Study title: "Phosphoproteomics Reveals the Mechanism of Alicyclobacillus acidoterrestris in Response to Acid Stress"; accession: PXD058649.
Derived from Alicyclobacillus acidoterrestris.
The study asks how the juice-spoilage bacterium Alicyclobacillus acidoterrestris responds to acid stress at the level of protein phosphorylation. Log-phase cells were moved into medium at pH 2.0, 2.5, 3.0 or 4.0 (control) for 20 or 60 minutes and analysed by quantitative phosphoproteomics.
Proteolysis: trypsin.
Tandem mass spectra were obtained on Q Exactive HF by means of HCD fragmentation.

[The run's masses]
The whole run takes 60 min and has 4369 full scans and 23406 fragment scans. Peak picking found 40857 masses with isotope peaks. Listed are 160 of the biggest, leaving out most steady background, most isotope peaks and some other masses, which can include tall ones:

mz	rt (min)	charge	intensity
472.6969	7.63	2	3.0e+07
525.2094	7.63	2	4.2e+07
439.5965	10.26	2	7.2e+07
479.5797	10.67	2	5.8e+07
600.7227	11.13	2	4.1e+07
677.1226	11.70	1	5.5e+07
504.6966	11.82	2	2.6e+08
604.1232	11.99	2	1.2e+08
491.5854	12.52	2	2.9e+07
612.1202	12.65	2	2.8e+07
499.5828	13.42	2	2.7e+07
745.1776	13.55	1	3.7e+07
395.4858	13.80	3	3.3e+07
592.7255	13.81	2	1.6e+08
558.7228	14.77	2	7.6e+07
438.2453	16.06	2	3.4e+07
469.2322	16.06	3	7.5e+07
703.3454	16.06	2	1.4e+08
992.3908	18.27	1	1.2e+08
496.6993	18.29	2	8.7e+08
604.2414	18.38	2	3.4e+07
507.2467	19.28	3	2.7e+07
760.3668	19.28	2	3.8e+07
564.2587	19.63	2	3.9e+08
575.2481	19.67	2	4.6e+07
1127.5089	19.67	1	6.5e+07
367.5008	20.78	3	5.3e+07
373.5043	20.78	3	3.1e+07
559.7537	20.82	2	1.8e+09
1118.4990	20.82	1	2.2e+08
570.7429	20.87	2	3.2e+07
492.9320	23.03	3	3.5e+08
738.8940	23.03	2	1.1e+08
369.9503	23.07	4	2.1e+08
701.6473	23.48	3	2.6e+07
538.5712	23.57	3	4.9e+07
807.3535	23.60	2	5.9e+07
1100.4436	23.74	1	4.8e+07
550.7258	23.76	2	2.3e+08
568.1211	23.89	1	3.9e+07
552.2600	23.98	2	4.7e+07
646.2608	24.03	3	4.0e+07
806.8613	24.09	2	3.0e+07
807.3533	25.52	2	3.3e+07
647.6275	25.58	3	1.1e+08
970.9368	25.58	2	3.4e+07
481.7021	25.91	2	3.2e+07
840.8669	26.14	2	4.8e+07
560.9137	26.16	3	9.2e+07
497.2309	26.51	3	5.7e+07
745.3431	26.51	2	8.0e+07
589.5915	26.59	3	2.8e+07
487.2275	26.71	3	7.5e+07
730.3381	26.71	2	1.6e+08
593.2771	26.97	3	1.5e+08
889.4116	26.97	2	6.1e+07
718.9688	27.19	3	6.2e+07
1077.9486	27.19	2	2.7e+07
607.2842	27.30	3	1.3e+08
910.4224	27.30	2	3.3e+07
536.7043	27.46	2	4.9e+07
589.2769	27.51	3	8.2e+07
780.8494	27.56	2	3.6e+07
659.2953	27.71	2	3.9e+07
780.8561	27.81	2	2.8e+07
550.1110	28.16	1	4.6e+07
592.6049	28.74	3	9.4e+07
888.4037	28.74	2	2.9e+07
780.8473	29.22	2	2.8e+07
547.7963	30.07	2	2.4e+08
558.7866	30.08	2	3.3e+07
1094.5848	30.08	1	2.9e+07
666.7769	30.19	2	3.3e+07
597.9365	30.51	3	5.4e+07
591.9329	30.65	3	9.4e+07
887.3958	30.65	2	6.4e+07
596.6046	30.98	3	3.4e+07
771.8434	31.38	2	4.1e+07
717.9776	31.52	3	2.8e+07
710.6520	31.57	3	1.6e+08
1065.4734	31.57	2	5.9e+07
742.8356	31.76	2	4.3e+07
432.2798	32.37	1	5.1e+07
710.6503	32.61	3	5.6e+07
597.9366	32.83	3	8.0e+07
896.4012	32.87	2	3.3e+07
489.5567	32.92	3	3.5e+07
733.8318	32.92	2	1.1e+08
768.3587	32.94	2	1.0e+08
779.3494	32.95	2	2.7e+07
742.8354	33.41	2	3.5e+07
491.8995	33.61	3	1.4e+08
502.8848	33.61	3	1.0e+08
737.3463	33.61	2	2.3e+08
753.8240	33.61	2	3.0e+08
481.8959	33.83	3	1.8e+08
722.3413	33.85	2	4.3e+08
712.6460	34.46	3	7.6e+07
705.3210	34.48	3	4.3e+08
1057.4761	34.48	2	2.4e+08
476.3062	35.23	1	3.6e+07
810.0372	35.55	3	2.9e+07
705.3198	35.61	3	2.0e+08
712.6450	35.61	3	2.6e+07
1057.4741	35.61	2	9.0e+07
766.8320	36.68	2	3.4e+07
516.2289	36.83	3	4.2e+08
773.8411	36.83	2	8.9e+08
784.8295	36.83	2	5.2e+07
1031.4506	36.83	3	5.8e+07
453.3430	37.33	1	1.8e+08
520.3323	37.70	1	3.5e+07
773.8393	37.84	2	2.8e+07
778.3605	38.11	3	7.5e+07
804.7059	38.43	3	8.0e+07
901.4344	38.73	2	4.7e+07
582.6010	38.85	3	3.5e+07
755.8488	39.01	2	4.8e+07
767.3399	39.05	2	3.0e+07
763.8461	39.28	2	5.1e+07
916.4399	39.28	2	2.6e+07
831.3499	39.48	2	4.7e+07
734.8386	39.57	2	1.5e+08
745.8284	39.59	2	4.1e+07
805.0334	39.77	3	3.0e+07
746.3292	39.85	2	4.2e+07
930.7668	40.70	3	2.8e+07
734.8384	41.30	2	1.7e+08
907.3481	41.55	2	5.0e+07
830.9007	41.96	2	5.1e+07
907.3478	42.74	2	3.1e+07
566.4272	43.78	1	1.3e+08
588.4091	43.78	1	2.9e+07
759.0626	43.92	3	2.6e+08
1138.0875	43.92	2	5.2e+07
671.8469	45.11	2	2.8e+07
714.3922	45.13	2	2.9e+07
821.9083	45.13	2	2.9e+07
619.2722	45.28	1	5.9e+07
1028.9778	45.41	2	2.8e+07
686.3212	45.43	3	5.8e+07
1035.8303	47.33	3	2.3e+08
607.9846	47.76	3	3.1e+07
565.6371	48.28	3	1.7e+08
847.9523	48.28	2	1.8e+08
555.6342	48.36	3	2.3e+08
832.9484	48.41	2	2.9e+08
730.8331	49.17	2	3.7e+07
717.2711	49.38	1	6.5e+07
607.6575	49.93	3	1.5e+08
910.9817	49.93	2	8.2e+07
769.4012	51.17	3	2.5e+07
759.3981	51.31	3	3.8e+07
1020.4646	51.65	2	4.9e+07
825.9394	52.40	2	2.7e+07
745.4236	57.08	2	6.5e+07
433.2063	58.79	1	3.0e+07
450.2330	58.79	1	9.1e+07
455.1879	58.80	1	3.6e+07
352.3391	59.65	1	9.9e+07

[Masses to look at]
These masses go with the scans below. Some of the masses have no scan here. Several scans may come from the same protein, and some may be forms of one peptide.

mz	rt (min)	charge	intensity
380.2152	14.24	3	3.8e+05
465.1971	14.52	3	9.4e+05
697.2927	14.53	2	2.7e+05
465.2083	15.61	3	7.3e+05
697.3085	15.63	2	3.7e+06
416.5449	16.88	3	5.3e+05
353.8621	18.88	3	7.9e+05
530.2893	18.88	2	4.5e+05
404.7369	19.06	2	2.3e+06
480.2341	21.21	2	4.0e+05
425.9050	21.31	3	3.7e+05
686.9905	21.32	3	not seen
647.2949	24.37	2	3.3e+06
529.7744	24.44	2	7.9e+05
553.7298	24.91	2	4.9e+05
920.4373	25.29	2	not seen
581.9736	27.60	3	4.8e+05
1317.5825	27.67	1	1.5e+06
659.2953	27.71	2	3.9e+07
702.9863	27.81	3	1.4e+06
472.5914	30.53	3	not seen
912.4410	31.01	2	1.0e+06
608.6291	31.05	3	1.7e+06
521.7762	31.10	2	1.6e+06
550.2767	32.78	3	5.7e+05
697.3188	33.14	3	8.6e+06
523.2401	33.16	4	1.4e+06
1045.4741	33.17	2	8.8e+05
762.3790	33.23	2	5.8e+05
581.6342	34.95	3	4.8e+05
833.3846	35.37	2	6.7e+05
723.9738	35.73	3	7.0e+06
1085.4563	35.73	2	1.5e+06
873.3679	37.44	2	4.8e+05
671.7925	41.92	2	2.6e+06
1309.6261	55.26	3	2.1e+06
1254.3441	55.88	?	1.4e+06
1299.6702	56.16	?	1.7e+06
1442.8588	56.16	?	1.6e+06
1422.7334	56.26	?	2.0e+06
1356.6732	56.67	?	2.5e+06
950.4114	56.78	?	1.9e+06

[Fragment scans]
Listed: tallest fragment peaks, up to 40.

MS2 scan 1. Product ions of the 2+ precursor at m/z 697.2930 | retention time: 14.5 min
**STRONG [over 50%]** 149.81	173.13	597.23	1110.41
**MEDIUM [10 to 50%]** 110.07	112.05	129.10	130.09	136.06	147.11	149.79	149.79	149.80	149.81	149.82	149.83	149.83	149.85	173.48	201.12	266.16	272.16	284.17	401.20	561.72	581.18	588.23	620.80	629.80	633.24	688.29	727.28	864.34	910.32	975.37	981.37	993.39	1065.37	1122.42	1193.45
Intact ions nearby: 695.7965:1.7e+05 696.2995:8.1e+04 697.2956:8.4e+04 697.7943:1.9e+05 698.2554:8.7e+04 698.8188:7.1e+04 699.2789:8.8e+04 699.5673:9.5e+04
Top hit: SLAEEHY(ph)AEHK
Estimated confidence: 0.99
Not ruled out: none
Annotation: {"173.13": "a2", "597.23": "y9^2", "1110.41": "b9", "201.12": "b2", "1193.45": "y9", "688.29": "precursor-H2O^2", "864.34": "y6", "110.07": "immonium H", "129.10": "y1-H2O", "975.37": "y7-H2O", "727.28": "y5", "284.17": "y2", "147.11": "y1", "981.37": "b8", "401.20": "b4", "581.18": "internal EHY(ph)A", "588.23": "y9-H2O^2", "1122.42": "y8", "993.39": "y7", "561.72": "y8^2", "130.09": "y1-NH3", "266.16": "y2-H2O", "272.16": "b3"}

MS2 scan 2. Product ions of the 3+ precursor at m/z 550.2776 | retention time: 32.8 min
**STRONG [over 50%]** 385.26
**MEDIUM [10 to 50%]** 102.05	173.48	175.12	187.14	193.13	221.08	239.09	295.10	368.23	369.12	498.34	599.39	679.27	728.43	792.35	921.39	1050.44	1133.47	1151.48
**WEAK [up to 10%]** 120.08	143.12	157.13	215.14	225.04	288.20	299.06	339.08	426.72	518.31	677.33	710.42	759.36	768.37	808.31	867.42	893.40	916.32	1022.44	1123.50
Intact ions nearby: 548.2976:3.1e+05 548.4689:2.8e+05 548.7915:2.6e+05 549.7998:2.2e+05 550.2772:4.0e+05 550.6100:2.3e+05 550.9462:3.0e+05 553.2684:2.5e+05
Top hit: IERYDDEETIPLR
Estimated confidence: 0.99
Not ruled out: none
Annotation: {"385.26": "y3", "599.39": "y5", "792.35": "b6", "921.39": "b7", "175.12": "y1", "1050.44": "b8", "1133.47": "b9-H2O", "1151.48": "b9", "498.34": "y4", "728.43": "y6", "193.13": "y3^2", "368.23": "y3-NH3", "102.05": "immonium E", "768.37": "y12^2", "215.14": "a2", "677.33": "b5", "759.36": "y12-H2O^2", "288.20": "y2", "1123.50": "a9", "1022.44": "a8", "710.42": "y6-H2O", "893.40": "a7"}

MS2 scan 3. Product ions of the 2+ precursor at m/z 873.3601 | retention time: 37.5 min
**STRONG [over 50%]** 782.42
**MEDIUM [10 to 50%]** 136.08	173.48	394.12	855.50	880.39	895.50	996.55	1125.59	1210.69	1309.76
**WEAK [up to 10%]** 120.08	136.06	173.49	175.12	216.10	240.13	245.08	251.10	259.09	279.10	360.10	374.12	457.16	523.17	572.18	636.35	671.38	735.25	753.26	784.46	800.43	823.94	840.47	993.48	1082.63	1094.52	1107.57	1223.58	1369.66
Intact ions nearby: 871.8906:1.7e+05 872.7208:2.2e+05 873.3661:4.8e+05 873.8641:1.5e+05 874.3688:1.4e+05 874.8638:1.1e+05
Top hit: YDDEETIPLRAES(ph)AG
Estimated confidence: 0.90
Not ruled out: none
Annotation: {"782.42": "y8-H3PO4", "880.39": "y8", "996.55": "y10-H3PO4", "136.08": "immonium Y", "895.50": "y9-H3PO4", "394.12": "b3", "1125.59": "y11-H3PO4", "735.25": "b6-H2O", "523.17": "b4", "360.10": "internal DDE", "245.08": "internal DE", "1369.66": "y13-H3PO4", "279.10": "b2", "753.26": "b6", "374.12": "internal DEE", "1094.52": "y10", "251.10": "a2", "1223.58": "y11", "993.48": "y9", "216.10": "y3-H3PO4", "259.09": "internal EE"}

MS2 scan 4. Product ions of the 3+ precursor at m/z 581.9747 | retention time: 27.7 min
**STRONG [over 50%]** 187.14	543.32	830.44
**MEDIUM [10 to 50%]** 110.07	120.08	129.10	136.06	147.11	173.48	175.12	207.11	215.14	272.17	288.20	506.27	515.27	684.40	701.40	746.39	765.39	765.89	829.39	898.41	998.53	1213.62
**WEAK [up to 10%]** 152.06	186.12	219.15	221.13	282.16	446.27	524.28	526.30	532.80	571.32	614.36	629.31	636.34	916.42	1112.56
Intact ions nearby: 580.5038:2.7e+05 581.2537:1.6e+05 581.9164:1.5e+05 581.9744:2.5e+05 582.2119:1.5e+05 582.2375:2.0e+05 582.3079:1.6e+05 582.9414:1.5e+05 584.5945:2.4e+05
Top hit: TLMGKTNPAESAPGTIR
Estimated confidence: 0.99
Not ruled out: none
Annotation: {"187.14": "a2", "543.32": "y5", "830.44": "y8", "701.40": "y7", "215.14": "b2", "998.53": "y10", "288.20": "y2", "765.89": "y15^2 13C", "765.39": "y15^2", "175.12": "y1", "272.17": "y5^2", "746.39": "b7", "1213.62": "y12", "526.30": "y5-NH3", "186.12": "y3-H2O^2", "1112.56": "y11", "614.36": "y6", "446.27": "y4"}

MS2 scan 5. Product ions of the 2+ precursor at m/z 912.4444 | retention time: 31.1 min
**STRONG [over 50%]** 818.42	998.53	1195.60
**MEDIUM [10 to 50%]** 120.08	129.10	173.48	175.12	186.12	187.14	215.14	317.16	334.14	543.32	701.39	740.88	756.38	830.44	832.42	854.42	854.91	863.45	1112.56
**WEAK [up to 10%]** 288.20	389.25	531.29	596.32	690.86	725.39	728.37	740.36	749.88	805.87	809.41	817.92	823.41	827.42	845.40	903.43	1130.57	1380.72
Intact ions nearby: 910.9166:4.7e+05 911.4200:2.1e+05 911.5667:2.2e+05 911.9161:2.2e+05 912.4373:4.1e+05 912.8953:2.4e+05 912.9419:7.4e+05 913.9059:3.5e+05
Relative to scan 4, this peptide measures about 79.97 Da heavier. Shared peaks include scan 4's b2, y1, y2, y5, y7, y8, y10 and y11.
Top hit: TLMGKT(ph)NPAESAPGTIR
Estimated confidence: 0.90
Not ruled out: none
Annotation: {"1195.60": "y12-H3PO4", "998.53": "y10", "863.45": "precursor-H3PO4^2", "1112.56": "y11", "543.32": "y5", "701.39": "y7", "215.14": "b2", "175.12": "y1", "186.12": "internal GK", "187.14": "a2", "317.16": "internal MGK", "830.44": "y8", "756.38": "y15-H3PO4^2", "531.29": "b5", "903.43": "precursor-H2O^2", "1380.72": "y14-H3PO4", "728.37": "b7-H3PO4", "288.20": "y2", "389.25": "y3", "690.86": "y14-H3PO4^2"}

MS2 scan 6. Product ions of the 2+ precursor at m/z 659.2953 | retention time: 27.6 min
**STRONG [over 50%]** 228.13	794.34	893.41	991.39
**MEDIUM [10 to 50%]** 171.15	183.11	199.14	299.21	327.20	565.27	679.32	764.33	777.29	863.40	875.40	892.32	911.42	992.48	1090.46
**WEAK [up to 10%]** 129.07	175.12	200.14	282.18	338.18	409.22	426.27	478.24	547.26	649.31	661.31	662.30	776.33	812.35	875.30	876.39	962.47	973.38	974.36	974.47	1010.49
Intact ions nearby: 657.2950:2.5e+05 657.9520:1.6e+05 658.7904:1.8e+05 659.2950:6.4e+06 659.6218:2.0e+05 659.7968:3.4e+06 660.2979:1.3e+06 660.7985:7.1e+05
Top hit: GAVVVDNSS(ph)AYR
Estimated confidence: 0.90
Not ruled out: GAVVVDNS(ph)SAYR 0.10
Positional isomers that this scan does not fully resolve.
Annotation, assuming the first: {"893.41": "y8-H3PO4", "228.13": "b3", "794.34": "y7-H3PO4", "991.39": "y8", "892.32": "y7", "992.48": "y9-H3PO4", "327.20": "b4", "679.32": "y6-H3PO4", "171.15": "internal VV-CO", "1090.46": "y9", "299.21": "a4", "777.29": "y6", "199.14": "internal VV", "565.27": "y5-H3PO4", "175.12": "y1", "409.22": "y3", "200.14": "a3", "478.24": "y4-H3PO4", "338.18": "y2", "875.30": "y7-NH3", "129.07": "b2", "973.38": "y8-H2O", "426.27": "b5", "974.36": "y8-NH3"}

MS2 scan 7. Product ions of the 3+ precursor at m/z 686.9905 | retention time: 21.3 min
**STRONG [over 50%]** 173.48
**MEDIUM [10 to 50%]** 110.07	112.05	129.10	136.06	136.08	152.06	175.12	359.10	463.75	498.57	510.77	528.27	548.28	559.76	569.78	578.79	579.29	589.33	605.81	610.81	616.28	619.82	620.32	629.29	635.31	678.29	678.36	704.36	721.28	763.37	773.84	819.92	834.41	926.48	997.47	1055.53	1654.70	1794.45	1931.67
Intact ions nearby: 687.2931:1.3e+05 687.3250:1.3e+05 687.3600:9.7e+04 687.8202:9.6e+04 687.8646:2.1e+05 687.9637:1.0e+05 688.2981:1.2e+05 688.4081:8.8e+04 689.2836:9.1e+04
Top hit: MKQITSNEEYAQSTQSGR with an M+1 precursor
Estimated confidence: 0.90
Not ruled out: none
Annotation: {"635.31": "y6", "548.28": "y5", "834.41": "y8", "136.08": "immonium Y", "763.37": "y7", "175.12": "y1", "997.47": "y9"}

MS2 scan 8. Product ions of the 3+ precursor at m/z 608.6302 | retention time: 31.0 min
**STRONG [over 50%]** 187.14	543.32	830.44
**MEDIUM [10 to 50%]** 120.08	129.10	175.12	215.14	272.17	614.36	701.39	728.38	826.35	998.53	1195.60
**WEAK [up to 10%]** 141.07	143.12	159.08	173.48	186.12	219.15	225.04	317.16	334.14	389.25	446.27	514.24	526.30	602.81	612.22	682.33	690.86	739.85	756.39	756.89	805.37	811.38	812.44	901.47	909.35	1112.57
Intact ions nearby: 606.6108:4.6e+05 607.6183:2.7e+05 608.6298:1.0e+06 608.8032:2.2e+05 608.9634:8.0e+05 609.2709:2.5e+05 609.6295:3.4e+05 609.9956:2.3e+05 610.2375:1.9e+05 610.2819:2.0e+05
Same neutral mass as scan 5, in a different charge state and at about the same time. The peaks in common include scan 5's b2, y1, y3, y5, y7, y8, y10 and y11.
Top hit: TLMGKT(ph)NPAESAPGTIR
Estimated confidence: 0.99
Not ruled out: none
Annotation: {"187.14": "a2", "543.32": "y5", "830.44": "y8", "701.39": "y7", "215.14": "b2", "998.53": "y10", "272.17": "y5^2", "826.35": "b7", "175.12": "y1", "728.38": "b7-H3PO4", "1195.60": "y12-H3PO4", "614.36": "y6", "1112.57": "y11", "901.47": "y9", "805.37": "y15^2", "756.89": "y15-H3PO4^2 13C", "446.27": "y4", "756.39": "y15-H3PO4^2", "526.30": "y5-NH3", "186.12": "y3-H2O^2", "141.07": "internal SA-H2O", "159.08": "internal SA", "389.25": "y3", "690.86": "y14-H3PO4^2", "317.16": "internal MGK", "739.85": "y14^2"}

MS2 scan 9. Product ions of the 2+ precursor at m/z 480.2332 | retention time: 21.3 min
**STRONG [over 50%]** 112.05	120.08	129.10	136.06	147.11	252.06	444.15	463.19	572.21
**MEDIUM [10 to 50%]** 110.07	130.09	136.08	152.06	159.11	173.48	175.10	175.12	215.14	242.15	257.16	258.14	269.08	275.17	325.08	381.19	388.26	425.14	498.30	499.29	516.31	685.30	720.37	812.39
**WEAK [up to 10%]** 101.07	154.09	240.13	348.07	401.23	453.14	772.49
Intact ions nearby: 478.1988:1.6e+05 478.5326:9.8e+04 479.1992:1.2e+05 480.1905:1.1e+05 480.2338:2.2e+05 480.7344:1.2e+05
Top hit: S(ph)GLSFIQK
Estimated confidence: 0.98
Not ruled out: none
Annotation: {"120.08": "immonium F", "129.10": "y1-H2O", "572.21": "b5", "147.11": "y1", "130.09": "y1-NH3", "258.14": "y2-NH3", "275.17": "y2", "685.30": "b6", "388.26": "y3", "257.16": "y2-H2O", "425.14": "b4", "101.07": "immonium Q", "240.13": "b3-H3PO4"}

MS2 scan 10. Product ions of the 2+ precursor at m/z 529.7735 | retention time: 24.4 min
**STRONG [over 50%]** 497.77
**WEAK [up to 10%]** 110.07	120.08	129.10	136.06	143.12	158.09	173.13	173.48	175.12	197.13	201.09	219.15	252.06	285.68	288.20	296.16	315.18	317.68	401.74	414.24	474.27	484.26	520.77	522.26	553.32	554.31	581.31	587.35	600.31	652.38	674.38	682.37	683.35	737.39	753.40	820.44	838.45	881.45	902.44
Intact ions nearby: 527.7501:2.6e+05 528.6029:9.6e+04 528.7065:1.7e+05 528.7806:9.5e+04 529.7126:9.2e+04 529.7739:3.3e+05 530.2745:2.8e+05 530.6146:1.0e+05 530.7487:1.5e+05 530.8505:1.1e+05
Top hit: (pyro)-QLAERVGM(ox)R
Estimated confidence: 0.90
Not ruled out: none
Annotation: {"497.77": "precursor-CH4SO^2", "175.12": "y1", "197.13": "a2", "520.77": "precursor-H2O^2", "737.39": "b7", "317.68": "y5^2", "158.09": "y1-NH3", "315.18": "y3-CH4SO", "285.68": "y5-CH4SO^2", "414.24": "y4-CH4SO", "581.31": "b5", "296.16": "b3"}

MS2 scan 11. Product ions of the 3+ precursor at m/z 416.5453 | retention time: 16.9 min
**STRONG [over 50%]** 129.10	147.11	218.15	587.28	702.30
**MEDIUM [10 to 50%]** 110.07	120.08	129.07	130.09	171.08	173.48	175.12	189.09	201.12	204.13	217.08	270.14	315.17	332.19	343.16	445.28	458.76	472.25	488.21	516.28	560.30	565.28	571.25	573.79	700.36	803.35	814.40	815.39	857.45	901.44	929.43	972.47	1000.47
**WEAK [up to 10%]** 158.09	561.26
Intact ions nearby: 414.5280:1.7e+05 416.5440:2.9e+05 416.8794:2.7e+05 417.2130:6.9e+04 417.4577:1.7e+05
Top hit: TDDRTVDINAK
Estimated confidence: 0.99
Not ruled out: none
Annotation: {"147.11": "y1", "218.15": "y2", "129.10": "y1-H2O", "573.79": "y10^2", "130.09": "y1-NH3", "516.28": "y9^2", "332.19": "y3", "445.28": "y4", "560.30": "y5", "315.17": "y3-NH3", "488.21": "b4", "201.12": "y2-NH3", "343.16": "internal DIN", "571.25": "b5-H2O", "189.09": "a2", "803.35": "b7", "472.25": "internal DRTV", "458.76": "y8^2", "565.28": "y10-NH3^2", "217.08": "b2"}

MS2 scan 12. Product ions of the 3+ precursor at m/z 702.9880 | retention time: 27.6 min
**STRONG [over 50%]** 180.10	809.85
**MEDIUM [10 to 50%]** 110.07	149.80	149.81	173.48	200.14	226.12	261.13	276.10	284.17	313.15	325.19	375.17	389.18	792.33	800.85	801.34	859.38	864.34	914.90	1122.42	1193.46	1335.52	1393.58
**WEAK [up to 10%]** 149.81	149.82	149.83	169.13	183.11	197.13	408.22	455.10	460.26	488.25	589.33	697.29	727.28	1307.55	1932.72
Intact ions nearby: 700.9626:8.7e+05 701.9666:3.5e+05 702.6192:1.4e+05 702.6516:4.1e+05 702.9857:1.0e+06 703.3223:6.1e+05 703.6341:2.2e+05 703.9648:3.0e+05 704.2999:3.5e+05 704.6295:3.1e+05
Top hit: LM(ox)QVPQSLAEEHY(ph)AEHK with an M+1 precursor
Estimated confidence: 0.99
Not ruled out: none
Annotation: {"809.85": "y13^2", "261.13": "b2", "389.18": "b3", "1193.46": "y9", "226.12": "internal PQ", "801.34": "y13-NH3^2", "800.85": "y13-H2O^2", "914.90": "y15-NH3^2", "1393.58": "y11", "859.38": "y14^2", "325.19": "b3-CH4SO", "276.10": "internal M(ox)Q", "284.17": "y2", "864.34": "y6", "1122.42": "y8", "313.15": "internal PQS", "110.07": "immonium H", "375.17": "internal M(ox)QV", "197.13": "b2-CH4SO", "460.26": "a4", "697.29": "y11^2", "488.25": "b4", "727.28": "y5"}

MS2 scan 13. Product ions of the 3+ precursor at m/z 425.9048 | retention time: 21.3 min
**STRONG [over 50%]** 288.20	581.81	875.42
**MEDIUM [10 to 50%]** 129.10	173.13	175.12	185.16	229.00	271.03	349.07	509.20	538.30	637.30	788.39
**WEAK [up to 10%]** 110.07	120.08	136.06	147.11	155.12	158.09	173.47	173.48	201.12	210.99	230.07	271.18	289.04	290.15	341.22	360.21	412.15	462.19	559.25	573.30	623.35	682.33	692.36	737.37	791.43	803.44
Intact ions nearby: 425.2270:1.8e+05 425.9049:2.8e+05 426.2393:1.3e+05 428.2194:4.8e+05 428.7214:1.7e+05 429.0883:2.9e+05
Top hit: LSGARVTSTDLR
Estimated confidence: 0.95
Not ruled out: none
Annotation: {"288.20": "y2", "581.81": "y11^2", "538.30": "y10^2", "175.12": "y1", "173.13": "a2", "692.36": "y6", "201.12": "b2", "791.43": "y7", "271.18": "y2-NH3", "573.30": "y5-H2O", "158.09": "y1-NH3"}

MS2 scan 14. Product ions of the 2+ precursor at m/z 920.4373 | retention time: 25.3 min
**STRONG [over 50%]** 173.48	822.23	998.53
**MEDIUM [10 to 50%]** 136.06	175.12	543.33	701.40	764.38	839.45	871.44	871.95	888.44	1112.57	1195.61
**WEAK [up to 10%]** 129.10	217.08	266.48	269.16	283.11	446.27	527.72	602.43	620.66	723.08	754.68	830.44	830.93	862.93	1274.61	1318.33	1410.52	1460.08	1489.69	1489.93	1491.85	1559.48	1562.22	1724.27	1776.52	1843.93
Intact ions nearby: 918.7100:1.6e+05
Relative to scan 5, the neutral mass is about 15.99 Da heavier. Recurring here: that scan's y1, y5, y7, y8, y10 and y11.
Top hit: TLM(ox)GKT(ph)NPAESAPGTIR
Estimated confidence: 0.99
Not ruled out: none
Annotation: {"998.53": "y10", "1195.61": "y12-H3PO4", "871.95": "precursor-H3PO4^2 13C", "871.44": "precursor-H3PO4^2", "888.44": "precursor-CH4SO^2", "1112.57": "y11", "543.33": "y5", "175.12": "y1", "764.38": "y15-H3PO4^2", "701.40": "y7", "830.44": "y8", "446.27": "y4"}

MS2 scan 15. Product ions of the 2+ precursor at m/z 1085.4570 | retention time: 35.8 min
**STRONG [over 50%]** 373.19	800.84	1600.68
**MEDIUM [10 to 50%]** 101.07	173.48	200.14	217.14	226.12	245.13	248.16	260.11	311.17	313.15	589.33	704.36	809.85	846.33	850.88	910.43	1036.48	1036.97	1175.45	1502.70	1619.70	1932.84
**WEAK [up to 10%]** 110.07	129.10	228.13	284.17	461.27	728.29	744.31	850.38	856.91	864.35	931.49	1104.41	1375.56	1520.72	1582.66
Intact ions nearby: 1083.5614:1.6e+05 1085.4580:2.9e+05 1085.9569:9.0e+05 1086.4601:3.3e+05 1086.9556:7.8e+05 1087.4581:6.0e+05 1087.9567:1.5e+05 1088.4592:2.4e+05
Top hit: LMQVPQS(ph)LAEEHY(ph)AEHK
Estimated confidence: 0.90
Not ruled out: none
Annotation: {"373.19": "b3", "800.84": "y13-H3PO4^2", "1600.68": "y13-H3PO4", "101.07": "immonium Q", "245.13": "b2", "260.11": "internal MQ", "1036.97": "precursor-H3PO4^2 13C", "217.14": "a2", "1175.45": "y9-H2O", "200.14": "internal QV-CO", "1036.48": "precursor-H3PO4^2", "846.33": "y6-H2O", "226.12": "internal PQ", "850.88": "y14-H3PO4^2 13C", "129.10": "y1-H2O", "850.38": "y14-H3PO4^2", "110.07": "immonium H", "284.17": "y2", "864.35": "b7", "1104.41": "y8-H2O", "228.13": "internal QV", "1375.56": "y11-H3PO4"}

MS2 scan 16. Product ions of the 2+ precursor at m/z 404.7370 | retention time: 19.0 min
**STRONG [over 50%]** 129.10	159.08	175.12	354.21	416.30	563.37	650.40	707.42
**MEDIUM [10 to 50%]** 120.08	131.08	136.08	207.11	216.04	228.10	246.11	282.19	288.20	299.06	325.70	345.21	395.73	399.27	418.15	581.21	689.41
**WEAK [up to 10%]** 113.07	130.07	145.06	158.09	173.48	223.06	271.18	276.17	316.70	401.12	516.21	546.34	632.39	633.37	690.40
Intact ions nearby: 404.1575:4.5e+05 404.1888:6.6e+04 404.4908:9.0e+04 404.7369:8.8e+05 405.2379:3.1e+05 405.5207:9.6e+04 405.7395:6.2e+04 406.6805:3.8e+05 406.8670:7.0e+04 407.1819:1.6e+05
Top hit: TGSFKLR
Estimated confidence: 0.99
Not ruled out: none
Annotation: {"650.40": "y5", "416.30": "y3", "707.42": "y6", "563.37": "y4", "175.12": "y1", "159.08": "b2", "354.21": "y6^2", "288.20": "y2", "131.08": "a2", "325.70": "y5^2", "120.08": "immonium F", "282.19": "y4^2", "345.21": "y6-H2O^2", "395.73": "precursor-H2O^2", "246.11": "b3", "228.10": "b3-H2O", "399.27": "y3-NH3", "689.41": "y6-H2O", "276.17": "internal FK", "316.70": "y5-H2O^2", "158.09": "y1-NH3", "690.40": "y6-NH3", "546.34": "y4-NH3", "633.37": "y5-NH3", "632.39": "y5-H2O", "145.06": "internal GS", "271.18": "y2-NH3"}

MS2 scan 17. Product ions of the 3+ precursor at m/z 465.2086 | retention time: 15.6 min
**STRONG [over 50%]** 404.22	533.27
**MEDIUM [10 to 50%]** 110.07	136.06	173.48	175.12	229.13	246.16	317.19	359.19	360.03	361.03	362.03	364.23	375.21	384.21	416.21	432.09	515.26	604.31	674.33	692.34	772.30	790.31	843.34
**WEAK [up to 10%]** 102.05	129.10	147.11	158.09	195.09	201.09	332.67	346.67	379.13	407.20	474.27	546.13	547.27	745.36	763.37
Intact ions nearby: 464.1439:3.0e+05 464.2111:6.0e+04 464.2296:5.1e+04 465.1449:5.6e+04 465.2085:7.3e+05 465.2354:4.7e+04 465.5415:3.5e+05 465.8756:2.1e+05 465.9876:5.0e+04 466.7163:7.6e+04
Top hit: IIHGS(ph)DSAESAAR
Estimated confidence: 0.98
Not ruled out: none
Annotation: {"404.22": "y4", "533.27": "y5", "772.30": "b7-H2O", "515.26": "y5-H2O", "175.12": "y1", "317.19": "y3", "246.16": "y2", "692.34": "b7-H3PO4", "604.31": "y6", "364.23": "b3", "790.31": "b7", "110.07": "immonium H", "843.34": "b8-H2O", "229.13": "y2-NH3", "201.09": "internal AE", "195.09": "internal HG", "102.05": "immonium E", "763.37": "b8-H3PO4", "158.09": "y1-NH3", "346.67": "b7-H3PO4^2"}

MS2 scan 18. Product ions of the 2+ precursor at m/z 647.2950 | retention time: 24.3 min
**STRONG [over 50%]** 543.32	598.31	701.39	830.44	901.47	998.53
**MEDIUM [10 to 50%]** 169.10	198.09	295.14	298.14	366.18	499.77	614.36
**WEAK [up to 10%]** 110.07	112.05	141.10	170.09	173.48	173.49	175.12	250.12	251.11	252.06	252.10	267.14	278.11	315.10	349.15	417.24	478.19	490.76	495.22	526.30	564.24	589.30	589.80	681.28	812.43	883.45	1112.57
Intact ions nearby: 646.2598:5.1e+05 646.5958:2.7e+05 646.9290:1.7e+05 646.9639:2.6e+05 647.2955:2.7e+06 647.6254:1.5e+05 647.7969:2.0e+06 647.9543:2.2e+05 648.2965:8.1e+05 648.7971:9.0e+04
Relative to scan 8, this peptide measures about 530.29 Da lighter. Shared peaks include that scan's y1, y5, y6, y7, y8, y9, y10 and y11.
Top hit: T(ph)NPAESAPGTIR
Estimated confidence: 0.99
Not ruled out: none
Annotation: {"598.31": "precursor-H3PO4^2", "901.47": "y9", "830.44": "y8", "701.39": "y7", "543.32": "y5", "998.53": "y10", "295.14": "b3-H3PO4", "499.77": "y10^2", "198.09": "b2-H3PO4", "614.36": "y6", "169.10": "internal PA", "366.18": "b4-H3PO4", "298.14": "internal PAE", "495.22": "b5-H3PO4", "1112.57": "y11", "175.12": "y1", "141.10": "internal PA-CO", "812.43": "y8-H2O", "883.45": "y9-H2O", "490.76": "y10-H2O^2", "526.30": "y5-NH3"}

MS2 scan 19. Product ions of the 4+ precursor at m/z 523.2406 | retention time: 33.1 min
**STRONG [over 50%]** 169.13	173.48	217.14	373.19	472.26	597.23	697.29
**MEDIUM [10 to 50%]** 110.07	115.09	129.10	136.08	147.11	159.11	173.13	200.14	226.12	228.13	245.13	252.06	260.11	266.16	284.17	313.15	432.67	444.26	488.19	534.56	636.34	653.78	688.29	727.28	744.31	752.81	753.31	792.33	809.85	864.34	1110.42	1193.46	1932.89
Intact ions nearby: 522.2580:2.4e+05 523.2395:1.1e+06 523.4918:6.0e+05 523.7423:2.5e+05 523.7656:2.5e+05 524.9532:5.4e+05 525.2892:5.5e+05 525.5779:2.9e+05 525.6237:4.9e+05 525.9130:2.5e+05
Relative to scan 15, the neutral mass is about 79.97 Da lighter. Shared peaks include scan 15's b2, b3 and y2.
Top hit: LMQVPQSLAEEHY(ph)AEHK
Estimated confidence: 0.99
Not ruled out: none
Annotation: {"373.19": "b3", "597.23": "y9^2", "697.29": "y11^2", "217.14": "a2", "472.26": "b4", "653.78": "y10^2", "226.12": "internal PQ", "136.08": "immonium Y", "753.31": "y12-NH3^2 13C", "752.81": "y12-NH3^2", "260.11": "internal MQ", "200.14": "internal QV-CO", "110.07": "immonium H", "809.85": "y13^2", "245.13": "b2", "688.29": "y11-H2O^2", "284.17": "y2", "864.34": "y6", "727.28": "y5", "147.11": "y1", "1193.46": "y9", "129.10": "y1-H2O", "266.16": "y2-H2O", "444.26": "a4", "228.13": "internal QV", "488.19": "y7-H2O^2", "432.67": "y6^2", "313.15": "internal PQS"}

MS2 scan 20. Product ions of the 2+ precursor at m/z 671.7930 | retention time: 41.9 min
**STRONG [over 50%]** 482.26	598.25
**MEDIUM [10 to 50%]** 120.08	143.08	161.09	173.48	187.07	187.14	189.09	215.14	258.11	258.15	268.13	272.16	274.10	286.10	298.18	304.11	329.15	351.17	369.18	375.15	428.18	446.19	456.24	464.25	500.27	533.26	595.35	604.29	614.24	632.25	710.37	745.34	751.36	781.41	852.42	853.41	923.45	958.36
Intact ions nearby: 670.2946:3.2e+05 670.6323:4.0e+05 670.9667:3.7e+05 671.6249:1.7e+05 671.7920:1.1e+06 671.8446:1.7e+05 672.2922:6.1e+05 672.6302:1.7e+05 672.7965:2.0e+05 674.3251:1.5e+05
Top hit: TSDAAADLPSTT(ph)L
Estimated confidence: 0.75
Not ruled out: TSDAAADLPST(ph)TL 0.15; TSDAAADLPS(ph)TTL 0.10
Positional isomers that this scan does not fully resolve.
Annotation, assuming the first: {"598.25": "y5", "304.11": "b3", "215.14": "y2-H3PO4", "286.10": "b3-H2O", "298.18": "internal LPS", "258.11": "internal DAA", "375.15": "b4", "161.09": "a2", "189.09": "b2", "446.19": "b5", "428.18": "b5-H2O", "632.25": "b7", "745.34": "b8", "274.10": "internal SDA", "329.15": "internal DAAA", "500.27": "y5-H3PO4", "614.24": "b7-H2O"}

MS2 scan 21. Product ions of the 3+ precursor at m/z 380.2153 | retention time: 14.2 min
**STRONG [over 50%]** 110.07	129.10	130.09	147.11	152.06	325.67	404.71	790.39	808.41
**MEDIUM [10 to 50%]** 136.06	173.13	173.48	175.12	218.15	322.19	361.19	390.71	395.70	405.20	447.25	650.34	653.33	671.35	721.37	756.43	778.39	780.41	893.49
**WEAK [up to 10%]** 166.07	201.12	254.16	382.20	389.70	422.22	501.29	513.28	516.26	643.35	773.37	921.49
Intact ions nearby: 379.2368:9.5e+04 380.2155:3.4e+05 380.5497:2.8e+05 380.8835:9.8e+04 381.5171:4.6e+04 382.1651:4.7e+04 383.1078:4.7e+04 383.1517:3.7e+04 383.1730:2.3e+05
Top hit: HQRIDASIAK
Estimated confidence: 0.99
Not ruled out: none
Annotation: {"110.07": "immonium H", "404.71": "b7^2", "130.09": "y1-NH3", "129.10": "y1-H2O", "790.39": "b7-H2O", "808.41": "b7", "325.67": "b5^2", "147.11": "y1", "395.70": "b7-H2O^2", "361.19": "b6^2", "405.20": "b3-NH3", "650.34": "b5", "218.15": "y2", "780.41": "a7", "893.49": "a8", "721.37": "b6", "513.28": "internal QRID", "201.12": "y2-NH3", "422.22": "b3", "921.49": "b8", "501.29": "y9^2"}

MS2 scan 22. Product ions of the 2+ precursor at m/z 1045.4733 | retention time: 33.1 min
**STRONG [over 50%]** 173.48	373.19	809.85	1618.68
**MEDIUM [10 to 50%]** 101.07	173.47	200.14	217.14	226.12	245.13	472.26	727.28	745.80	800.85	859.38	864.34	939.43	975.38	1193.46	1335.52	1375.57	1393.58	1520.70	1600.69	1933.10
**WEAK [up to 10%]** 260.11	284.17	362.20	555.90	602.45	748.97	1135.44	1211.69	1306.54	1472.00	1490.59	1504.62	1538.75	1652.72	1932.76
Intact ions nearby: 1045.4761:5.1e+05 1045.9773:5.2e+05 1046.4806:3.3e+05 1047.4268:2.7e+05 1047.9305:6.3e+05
Same neutral mass as scan 19, in a different charge state and at about the same time. Shared peaks include that scan's b2, b3, b4, y2, y5, y6, y9 and y13^2.
Top hit: LMQVPQSLAEEHY(ph)AEHK
Estimated confidence: 0.99
Not ruled out: none
Annotation: {"373.19": "b3", "1618.68": "y13", "809.85": "y13^2", "1193.46": "y9", "101.07": "immonium Q", "1393.58": "y11", "800.85": "y13-H2O^2", "245.13": "b2", "1600.69": "y13-H2O", "217.14": "a2", "859.38": "y14^2", "864.34": "y6", "226.12": "internal PQ", "472.26": "b4", "727.28": "y5", "1375.57": "y11-H2O", "975.38": "y7-H2O", "284.17": "y2", "260.11": "internal MQ", "1504.62": "y12-NH3", "1306.54": "y10"}

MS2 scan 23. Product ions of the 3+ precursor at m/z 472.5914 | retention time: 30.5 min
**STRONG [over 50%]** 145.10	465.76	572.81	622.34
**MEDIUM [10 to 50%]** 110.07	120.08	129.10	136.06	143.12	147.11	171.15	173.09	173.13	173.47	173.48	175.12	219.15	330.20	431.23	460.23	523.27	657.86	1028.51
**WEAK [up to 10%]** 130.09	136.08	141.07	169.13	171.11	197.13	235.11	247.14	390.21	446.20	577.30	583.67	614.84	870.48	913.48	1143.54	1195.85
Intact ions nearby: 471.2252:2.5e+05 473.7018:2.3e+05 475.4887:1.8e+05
Top hit: TAVVDGVDRLSGAR
Estimated confidence: 0.99
Not ruled out: none
Annotation: {"572.81": "y11^2", "622.34": "y12^2", "465.76": "y9^2", "145.10": "a2", "523.27": "y10^2", "173.09": "b2", "175.12": "y1", "143.12": "internal AV-CO", "330.20": "y6^2", "1028.51": "y10-NH3", "657.86": "y13^2", "171.11": "internal AV", "390.21": "y4", "577.30": "b12-NH3^2"}

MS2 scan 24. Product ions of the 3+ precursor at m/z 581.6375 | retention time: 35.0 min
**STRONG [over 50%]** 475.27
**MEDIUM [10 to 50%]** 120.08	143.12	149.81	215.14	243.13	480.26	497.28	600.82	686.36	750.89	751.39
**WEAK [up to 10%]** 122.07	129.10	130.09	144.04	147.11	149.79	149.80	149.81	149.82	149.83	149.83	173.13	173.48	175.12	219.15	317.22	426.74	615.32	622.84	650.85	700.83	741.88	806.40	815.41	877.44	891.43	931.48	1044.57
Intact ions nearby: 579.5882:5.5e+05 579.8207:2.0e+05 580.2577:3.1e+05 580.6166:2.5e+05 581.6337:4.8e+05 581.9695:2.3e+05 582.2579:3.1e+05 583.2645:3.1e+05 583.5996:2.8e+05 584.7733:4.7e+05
Top hit: LEEAGAQIEDRVDGIK
Estimated confidence: 0.99
Not ruled out: none
Annotation: {"215.14": "a2", "751.39": "y14^2 13C", "750.89": "y14^2", "243.13": "b2", "686.36": "y13^2", "815.41": "y15^2", "147.11": "y1", "741.88": "y14-H2O^2", "317.22": "y3", "1044.57": "y9", "931.48": "y8", "806.40": "y15-H2O^2", "129.10": "y1-H2O", "130.09": "y1-NH3"}

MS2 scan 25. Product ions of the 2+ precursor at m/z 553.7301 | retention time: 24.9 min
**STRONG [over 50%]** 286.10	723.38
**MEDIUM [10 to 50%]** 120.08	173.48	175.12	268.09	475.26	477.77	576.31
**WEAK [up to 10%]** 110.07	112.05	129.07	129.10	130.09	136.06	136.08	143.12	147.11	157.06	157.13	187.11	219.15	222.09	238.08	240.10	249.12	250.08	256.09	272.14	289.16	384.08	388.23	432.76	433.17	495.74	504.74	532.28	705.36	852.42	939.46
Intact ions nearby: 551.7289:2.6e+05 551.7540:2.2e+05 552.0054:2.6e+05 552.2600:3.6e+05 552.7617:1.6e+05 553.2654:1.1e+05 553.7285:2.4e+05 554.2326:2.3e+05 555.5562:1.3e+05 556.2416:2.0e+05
Top hit: S(ph)SEFTSVNR
Estimated confidence: 0.80
Not ruled out: SS(ph)EFTSVNR 0.20
Positional isomers that this scan does not fully resolve.
Annotation, assuming the first: {"723.38": "y6", "286.10": "b3-H3PO4", "576.31": "y5", "475.26": "y4", "120.08": "immonium F", "175.12": "y1", "852.42": "y7", "504.74": "precursor-H3PO4^2", "705.36": "y6-H2O", "384.08": "b3", "289.16": "y2", "157.06": "b2-H3PO4", "249.12": "internal FT", "388.23": "y3", "272.14": "y2-NH3", "939.46": "y8", "187.11": "internal SV", "433.17": "b4-H3PO4"}

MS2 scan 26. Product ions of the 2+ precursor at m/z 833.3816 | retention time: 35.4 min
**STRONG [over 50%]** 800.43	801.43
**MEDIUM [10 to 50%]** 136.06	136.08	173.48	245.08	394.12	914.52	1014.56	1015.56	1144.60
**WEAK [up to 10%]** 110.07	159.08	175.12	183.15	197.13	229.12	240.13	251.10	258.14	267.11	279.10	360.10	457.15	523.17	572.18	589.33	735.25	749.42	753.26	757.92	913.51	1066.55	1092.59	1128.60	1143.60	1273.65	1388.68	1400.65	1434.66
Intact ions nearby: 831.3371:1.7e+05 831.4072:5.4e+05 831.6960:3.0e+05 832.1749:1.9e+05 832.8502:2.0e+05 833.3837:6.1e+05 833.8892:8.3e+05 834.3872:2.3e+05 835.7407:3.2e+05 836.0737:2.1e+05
Relative to scan 3, the neutral mass is about 79.96 Da lighter. The peaks in common include scan 3's b2, b3, b4 and b6. Moved by the same mass: scan 3's y8 to 800.43, y9 to 913.51, y10 to 1014.56, y11 to 1143.60.
Top hit: YDDEETIPLRAESAG
Estimated confidence: 0.90
Not ruled out: none
Annotation: {"800.43": "y8", "136.08": "immonium Y", "1014.56": "y10", "394.12": "b3", "913.51": "y9", "279.10": "b2", "735.25": "b6-H2O", "1143.60": "y11", "523.17": "b4", "251.10": "a2", "360.10": "internal DDE", "753.26": "b6"}

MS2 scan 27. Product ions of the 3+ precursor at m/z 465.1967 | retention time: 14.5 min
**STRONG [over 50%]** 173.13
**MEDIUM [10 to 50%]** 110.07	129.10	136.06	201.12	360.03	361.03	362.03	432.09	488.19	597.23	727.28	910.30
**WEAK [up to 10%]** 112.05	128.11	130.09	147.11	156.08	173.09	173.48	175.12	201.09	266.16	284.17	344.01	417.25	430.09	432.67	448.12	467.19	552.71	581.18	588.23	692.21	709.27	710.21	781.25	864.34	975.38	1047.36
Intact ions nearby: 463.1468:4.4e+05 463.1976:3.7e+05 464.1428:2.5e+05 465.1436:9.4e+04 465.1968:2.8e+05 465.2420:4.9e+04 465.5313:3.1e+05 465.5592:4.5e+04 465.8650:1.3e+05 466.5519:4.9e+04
Same neutral mass as scan 1, at another charge and at about the same time. Shared peaks include scan 1's b2, y1, y2, y5, y6 and y9^2.
Top hit: SLAEEHY(ph)AEHK
Estimated confidence: 0.99
Not ruled out: none
Annotation: {"173.13": "a2", "597.23": "y9^2", "110.07": "immonium H", "727.28": "y5", "129.10": "y1-H2O", "201.12": "b2", "488.19": "y7-H2O^2", "147.11": "y1", "588.23": "y9-H2O^2", "173.09": "internal AE-CO", "432.67": "y6^2", "201.09": "internal AE", "284.17": "y2", "864.34": "y6", "266.16": "y2-H2O", "130.09": "y1-NH3", "581.18": "internal EHY(ph)A", "552.71": "y8-H2O^2", "975.38": "y7-H2O", "709.27": "y5-H2O", "467.19": "internal AEEH"}

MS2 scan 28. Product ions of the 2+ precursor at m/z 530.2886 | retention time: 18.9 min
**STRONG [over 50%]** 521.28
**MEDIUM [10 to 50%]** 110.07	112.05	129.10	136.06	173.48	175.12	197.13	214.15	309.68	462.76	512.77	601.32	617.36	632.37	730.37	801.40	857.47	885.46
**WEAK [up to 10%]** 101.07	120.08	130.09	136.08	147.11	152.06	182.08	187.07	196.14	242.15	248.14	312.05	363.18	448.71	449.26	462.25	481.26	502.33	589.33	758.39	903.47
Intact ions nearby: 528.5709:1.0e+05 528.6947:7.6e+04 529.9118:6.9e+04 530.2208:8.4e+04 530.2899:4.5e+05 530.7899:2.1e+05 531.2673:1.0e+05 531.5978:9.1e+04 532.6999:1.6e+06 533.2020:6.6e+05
Top hit: QLAERVGMR
Estimated confidence: 0.99
Not ruled out: none
Annotation: {"521.28": "precursor-H2O^2", "175.12": "y1", "801.40": "y7-NH3", "214.15": "a2", "309.68": "y5^2", "730.37": "y6-NH3", "885.46": "b8", "601.32": "y5-NH3", "857.47": "a8", "363.18": "y3", "462.25": "y4", "242.15": "b2", "101.07": "a1"}

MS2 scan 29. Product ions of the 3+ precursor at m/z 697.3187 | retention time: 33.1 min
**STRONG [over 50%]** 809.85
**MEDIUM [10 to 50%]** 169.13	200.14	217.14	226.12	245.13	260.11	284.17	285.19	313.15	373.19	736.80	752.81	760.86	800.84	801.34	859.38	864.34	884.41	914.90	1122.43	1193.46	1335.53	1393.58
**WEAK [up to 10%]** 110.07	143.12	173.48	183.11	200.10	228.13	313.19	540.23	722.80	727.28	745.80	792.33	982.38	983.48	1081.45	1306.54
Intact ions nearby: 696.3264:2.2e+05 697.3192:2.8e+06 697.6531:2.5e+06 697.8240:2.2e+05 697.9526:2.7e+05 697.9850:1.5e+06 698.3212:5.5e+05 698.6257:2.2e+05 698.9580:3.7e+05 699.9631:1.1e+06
Same neutral mass as scan 19, at another charge and at about the same time. The peaks in common include scan 19's b2, b3, y2, y5, y6, y9 and y13^2.
Top hit: LMQVPQSLAEEHY(ph)AEHK
Estimated confidence: 0.99
Not ruled out: none
Annotation: {"809.85": "y13^2", "373.19": "b3", "217.14": "a2", "801.34": "y13-H2O^2 13C", "200.14": "internal QV-CO", "226.12": "internal PQ", "1193.46": "y9", "800.84": "y13-H2O^2", "1393.58": "y11", "245.13": "b2", "284.17": "y2", "260.11": "internal MQ", "859.38": "y14^2", "914.90": "y15-NH3^2", "313.15": "internal PQS", "864.34": "y6", "752.81": "y12-NH3^2", "1122.43": "y8", "727.28": "y5", "228.13": "internal QV", "1306.54": "y10", "110.07": "immonium H"}

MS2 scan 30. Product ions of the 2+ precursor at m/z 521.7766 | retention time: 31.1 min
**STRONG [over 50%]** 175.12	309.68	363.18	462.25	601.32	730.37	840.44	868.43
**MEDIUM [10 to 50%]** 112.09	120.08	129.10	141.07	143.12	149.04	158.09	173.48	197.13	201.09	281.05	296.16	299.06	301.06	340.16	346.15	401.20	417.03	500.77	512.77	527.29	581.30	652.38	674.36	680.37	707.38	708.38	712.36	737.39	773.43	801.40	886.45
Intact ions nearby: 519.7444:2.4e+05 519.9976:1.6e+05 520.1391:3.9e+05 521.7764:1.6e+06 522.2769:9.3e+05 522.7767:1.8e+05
Compared with scan 10, the neutral mass is about 15.99 Da lighter. Recurring here: that scan's b3, b5, b7 and y1. Shifted by that mass, divided by the ion's charge: scan 10's y5^2 to 309.68.
Top hit: (pyro)-QLAERVGMR
Estimated confidence: 0.99
Not ruled out: none
Annotation: {"175.12": "y1", "868.43": "b8", "462.25": "y4", "363.18": "y3", "840.44": "a8", "601.32": "y5-NH3", "309.68": "y5^2", "730.37": "y6-NH3", "737.39": "b7", "801.40": "y7-NH3", "197.13": "a2", "581.30": "b5", "512.77": "precursor-H2O^2", "158.09": "y1-NH3", "201.09": "internal AE", "401.20": "y7-NH3^2", "680.37": "b6", "652.38": "a6", "112.09": "immonium R-NH3", "296.16": "b3", "346.15": "y3-NH3"}

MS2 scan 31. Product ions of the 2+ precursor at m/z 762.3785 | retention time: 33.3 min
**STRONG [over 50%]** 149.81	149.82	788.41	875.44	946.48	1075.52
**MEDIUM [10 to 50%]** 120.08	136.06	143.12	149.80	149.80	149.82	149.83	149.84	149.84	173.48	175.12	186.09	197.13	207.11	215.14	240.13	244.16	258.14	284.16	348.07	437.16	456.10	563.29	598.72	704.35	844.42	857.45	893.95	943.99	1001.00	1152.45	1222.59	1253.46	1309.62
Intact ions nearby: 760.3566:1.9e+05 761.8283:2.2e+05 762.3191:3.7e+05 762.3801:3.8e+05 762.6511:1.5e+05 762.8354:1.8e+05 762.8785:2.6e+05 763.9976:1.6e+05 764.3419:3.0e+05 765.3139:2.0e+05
Top hit: LTSFEASPQPRGAY
Estimated confidence: 0.99
Not ruled out: none
Annotation: {"788.41": "y7", "875.44": "y8", "946.48": "y9", "1075.52": "y10", "1309.62": "y12", "120.08": "immonium F", "563.29": "y5", "284.16": "b3-H2O", "215.14": "b2", "1222.59": "y11", "197.13": "b2-H2O"}

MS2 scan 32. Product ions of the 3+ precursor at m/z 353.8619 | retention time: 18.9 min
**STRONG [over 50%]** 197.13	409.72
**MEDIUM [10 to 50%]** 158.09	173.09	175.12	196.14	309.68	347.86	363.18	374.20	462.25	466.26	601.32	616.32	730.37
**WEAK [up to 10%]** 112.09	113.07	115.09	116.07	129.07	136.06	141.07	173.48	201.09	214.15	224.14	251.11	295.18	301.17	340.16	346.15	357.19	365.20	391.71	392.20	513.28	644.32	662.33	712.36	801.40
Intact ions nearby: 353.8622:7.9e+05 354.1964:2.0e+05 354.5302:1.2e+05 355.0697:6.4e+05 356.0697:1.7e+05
The same neutral mass as scan 28, at another charge and at about the same time. The peaks in common include that scan's y1, y3, y4 and y5^2.
Top hit: QLAERVGMR
Estimated confidence: 0.99
Not ruled out: none
Annotation: {"409.72": "y7^2", "363.18": "y3", "175.12": "y1", "462.25": "y4", "374.20": "y6^2", "309.68": "y5^2", "347.86": "precursor-H2O^3", "466.26": "y8^2", "601.32": "y5-NH3", "173.09": "internal AE-CO", "730.37": "y6-NH3", "158.09": "y1-NH3", "112.09": "immonium R-NH3", "801.40": "y7-NH3", "357.19": "internal AER", "201.09": "internal AE", "301.17": "y5-NH3^2", "224.14": "b2-H2O", "214.15": "a2", "365.20": "y6-H2O^2", "295.18": "b3-H2O", "346.15": "y3-NH3"}

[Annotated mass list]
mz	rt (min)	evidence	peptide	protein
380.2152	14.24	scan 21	HQRIDASIAK	Cof-type HAD-IIB family hydrolase (T0BSR1)
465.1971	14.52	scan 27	SLAEEHY(ph)AEHK	ndk
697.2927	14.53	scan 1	SLAEEHY(ph)AEHK	ndk
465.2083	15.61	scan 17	IIHGS(ph)DSAESAAR	ndk
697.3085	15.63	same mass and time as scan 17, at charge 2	IIHGS(ph)DSAESAAR	ndk
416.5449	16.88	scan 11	TDDRTVDINAK	Cof-type HAD-IIB family hydrolase (T0BSR1)
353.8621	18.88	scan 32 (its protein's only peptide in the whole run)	QLAERVGMR	Iron-sulfur cluster carrier protein (T0D892) (rests on one peptide)
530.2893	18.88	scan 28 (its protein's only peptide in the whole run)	QLAERVGMR	Iron-sulfur cluster carrier protein (T0D892) (rests on one peptide)
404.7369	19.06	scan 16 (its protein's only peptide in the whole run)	TGSFKLR	ilvA (rests on one peptide)
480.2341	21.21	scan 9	S(ph)GLSFIQK	EAL domain-containing protein (T0C9C3)
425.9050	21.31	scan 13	LSGARVTSTDLR	murA
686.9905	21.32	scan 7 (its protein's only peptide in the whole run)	MKQITSNEEYAQSTQSGR with an M+1 precursor	Thioredoxin (T0BS27) (rests on one peptide)
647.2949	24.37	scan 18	T(ph)NPAESAPGTIR	ndk
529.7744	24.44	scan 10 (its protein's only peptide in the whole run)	(pyro)-QLAERVGM(ox)R	Iron-sulfur cluster carrier protein (T0D892) (rests on one peptide)
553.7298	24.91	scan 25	S(ph)SEFTSVNR (site uncertain)	EAL domain-containing protein (T0C9C3)
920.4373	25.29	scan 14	TLM(ox)GKT(ph)NPAESAPGTIR	ndk
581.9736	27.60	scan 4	TLMGKTNPAESAPGTIR	ndk
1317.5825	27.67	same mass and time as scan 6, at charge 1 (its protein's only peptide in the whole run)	GAVVVDNSS(ph)AYR (site uncertain)	asd (rests on one peptide)
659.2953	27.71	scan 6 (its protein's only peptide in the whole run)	GAVVVDNSS(ph)AYR (site uncertain)	asd (rests on one peptide)
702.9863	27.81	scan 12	LM(ox)QVPQSLAEEHY(ph)AEHK with an M+1 precursor	ndk
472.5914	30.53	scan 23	TAVVDGVDRLSGAR	murA
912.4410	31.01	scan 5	TLMGKT(ph)NPAESAPGTIR	ndk
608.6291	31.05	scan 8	TLMGKT(ph)NPAESAPGTIR	ndk
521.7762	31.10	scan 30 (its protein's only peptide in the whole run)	(pyro)-QLAERVGMR	Iron-sulfur cluster carrier protein (T0D892) (rests on one peptide)
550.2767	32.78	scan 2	IERYDDEETIPLR	murA
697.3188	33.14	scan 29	LMQVPQSLAEEHY(ph)AEHK	ndk
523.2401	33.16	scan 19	LMQVPQSLAEEHY(ph)AEHK	ndk
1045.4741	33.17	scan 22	LMQVPQSLAEEHY(ph)AEHK	ndk
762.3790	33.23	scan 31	LTSFEASPQPRGAY	EAL domain-containing protein (T0C9C3)
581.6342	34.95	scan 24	LEEAGAQIEDRVDGIK	murA
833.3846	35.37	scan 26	YDDEETIPLRAESAG	murA
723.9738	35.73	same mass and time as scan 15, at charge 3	LMQVPQS(ph)LAEEHY(ph)AEHK	ndk
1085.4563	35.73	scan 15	LMQVPQS(ph)LAEEHY(ph)AEHK	ndk
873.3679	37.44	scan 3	YDDEETIPLRAES(ph)AG	murA
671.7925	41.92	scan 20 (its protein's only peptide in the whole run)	TSDAAADLPSTT(ph)L (site uncertain)	APC family permease (A0A9E6ZJE8) (rests on one peptide)
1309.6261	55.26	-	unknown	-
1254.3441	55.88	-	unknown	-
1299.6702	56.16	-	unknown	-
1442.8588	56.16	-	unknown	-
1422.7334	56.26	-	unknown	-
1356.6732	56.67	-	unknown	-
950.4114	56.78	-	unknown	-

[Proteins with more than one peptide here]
- Scans 1, 4, 5, 8, 12, 14, 15, 17, 18, 19, 22, 27 and 29: 5 peptides of Nucleoside diphosphate kinase (ndk, A0A9E6ZJF5). These scans cover residues 31-47, 80-96 and 107-119 of its 141 residues.
- Scans 2, 3, 13, 23, 24 and 26: 5 peptides of UDP-N-acetylglucosamine 1-carboxyvinyltransferase (murA, T0D764). These scans cover residues 269-284, 355-375 and 417-434 of its 434 residues.
- Scans 9, 25 and 31: 3 peptides of EAL domain-containing protein (K1I37_15995, T0C9C3). These scans cover residues 2-10, 421-434 and 523-530 of its 785 residues.
- Scans 11 and 21: 2 peptides of Cof-type HAD-IIB family hydrolase (K1I37_06920, T0BSR1). These scans cover residues 82-91 and 174-184 of its 265 residues.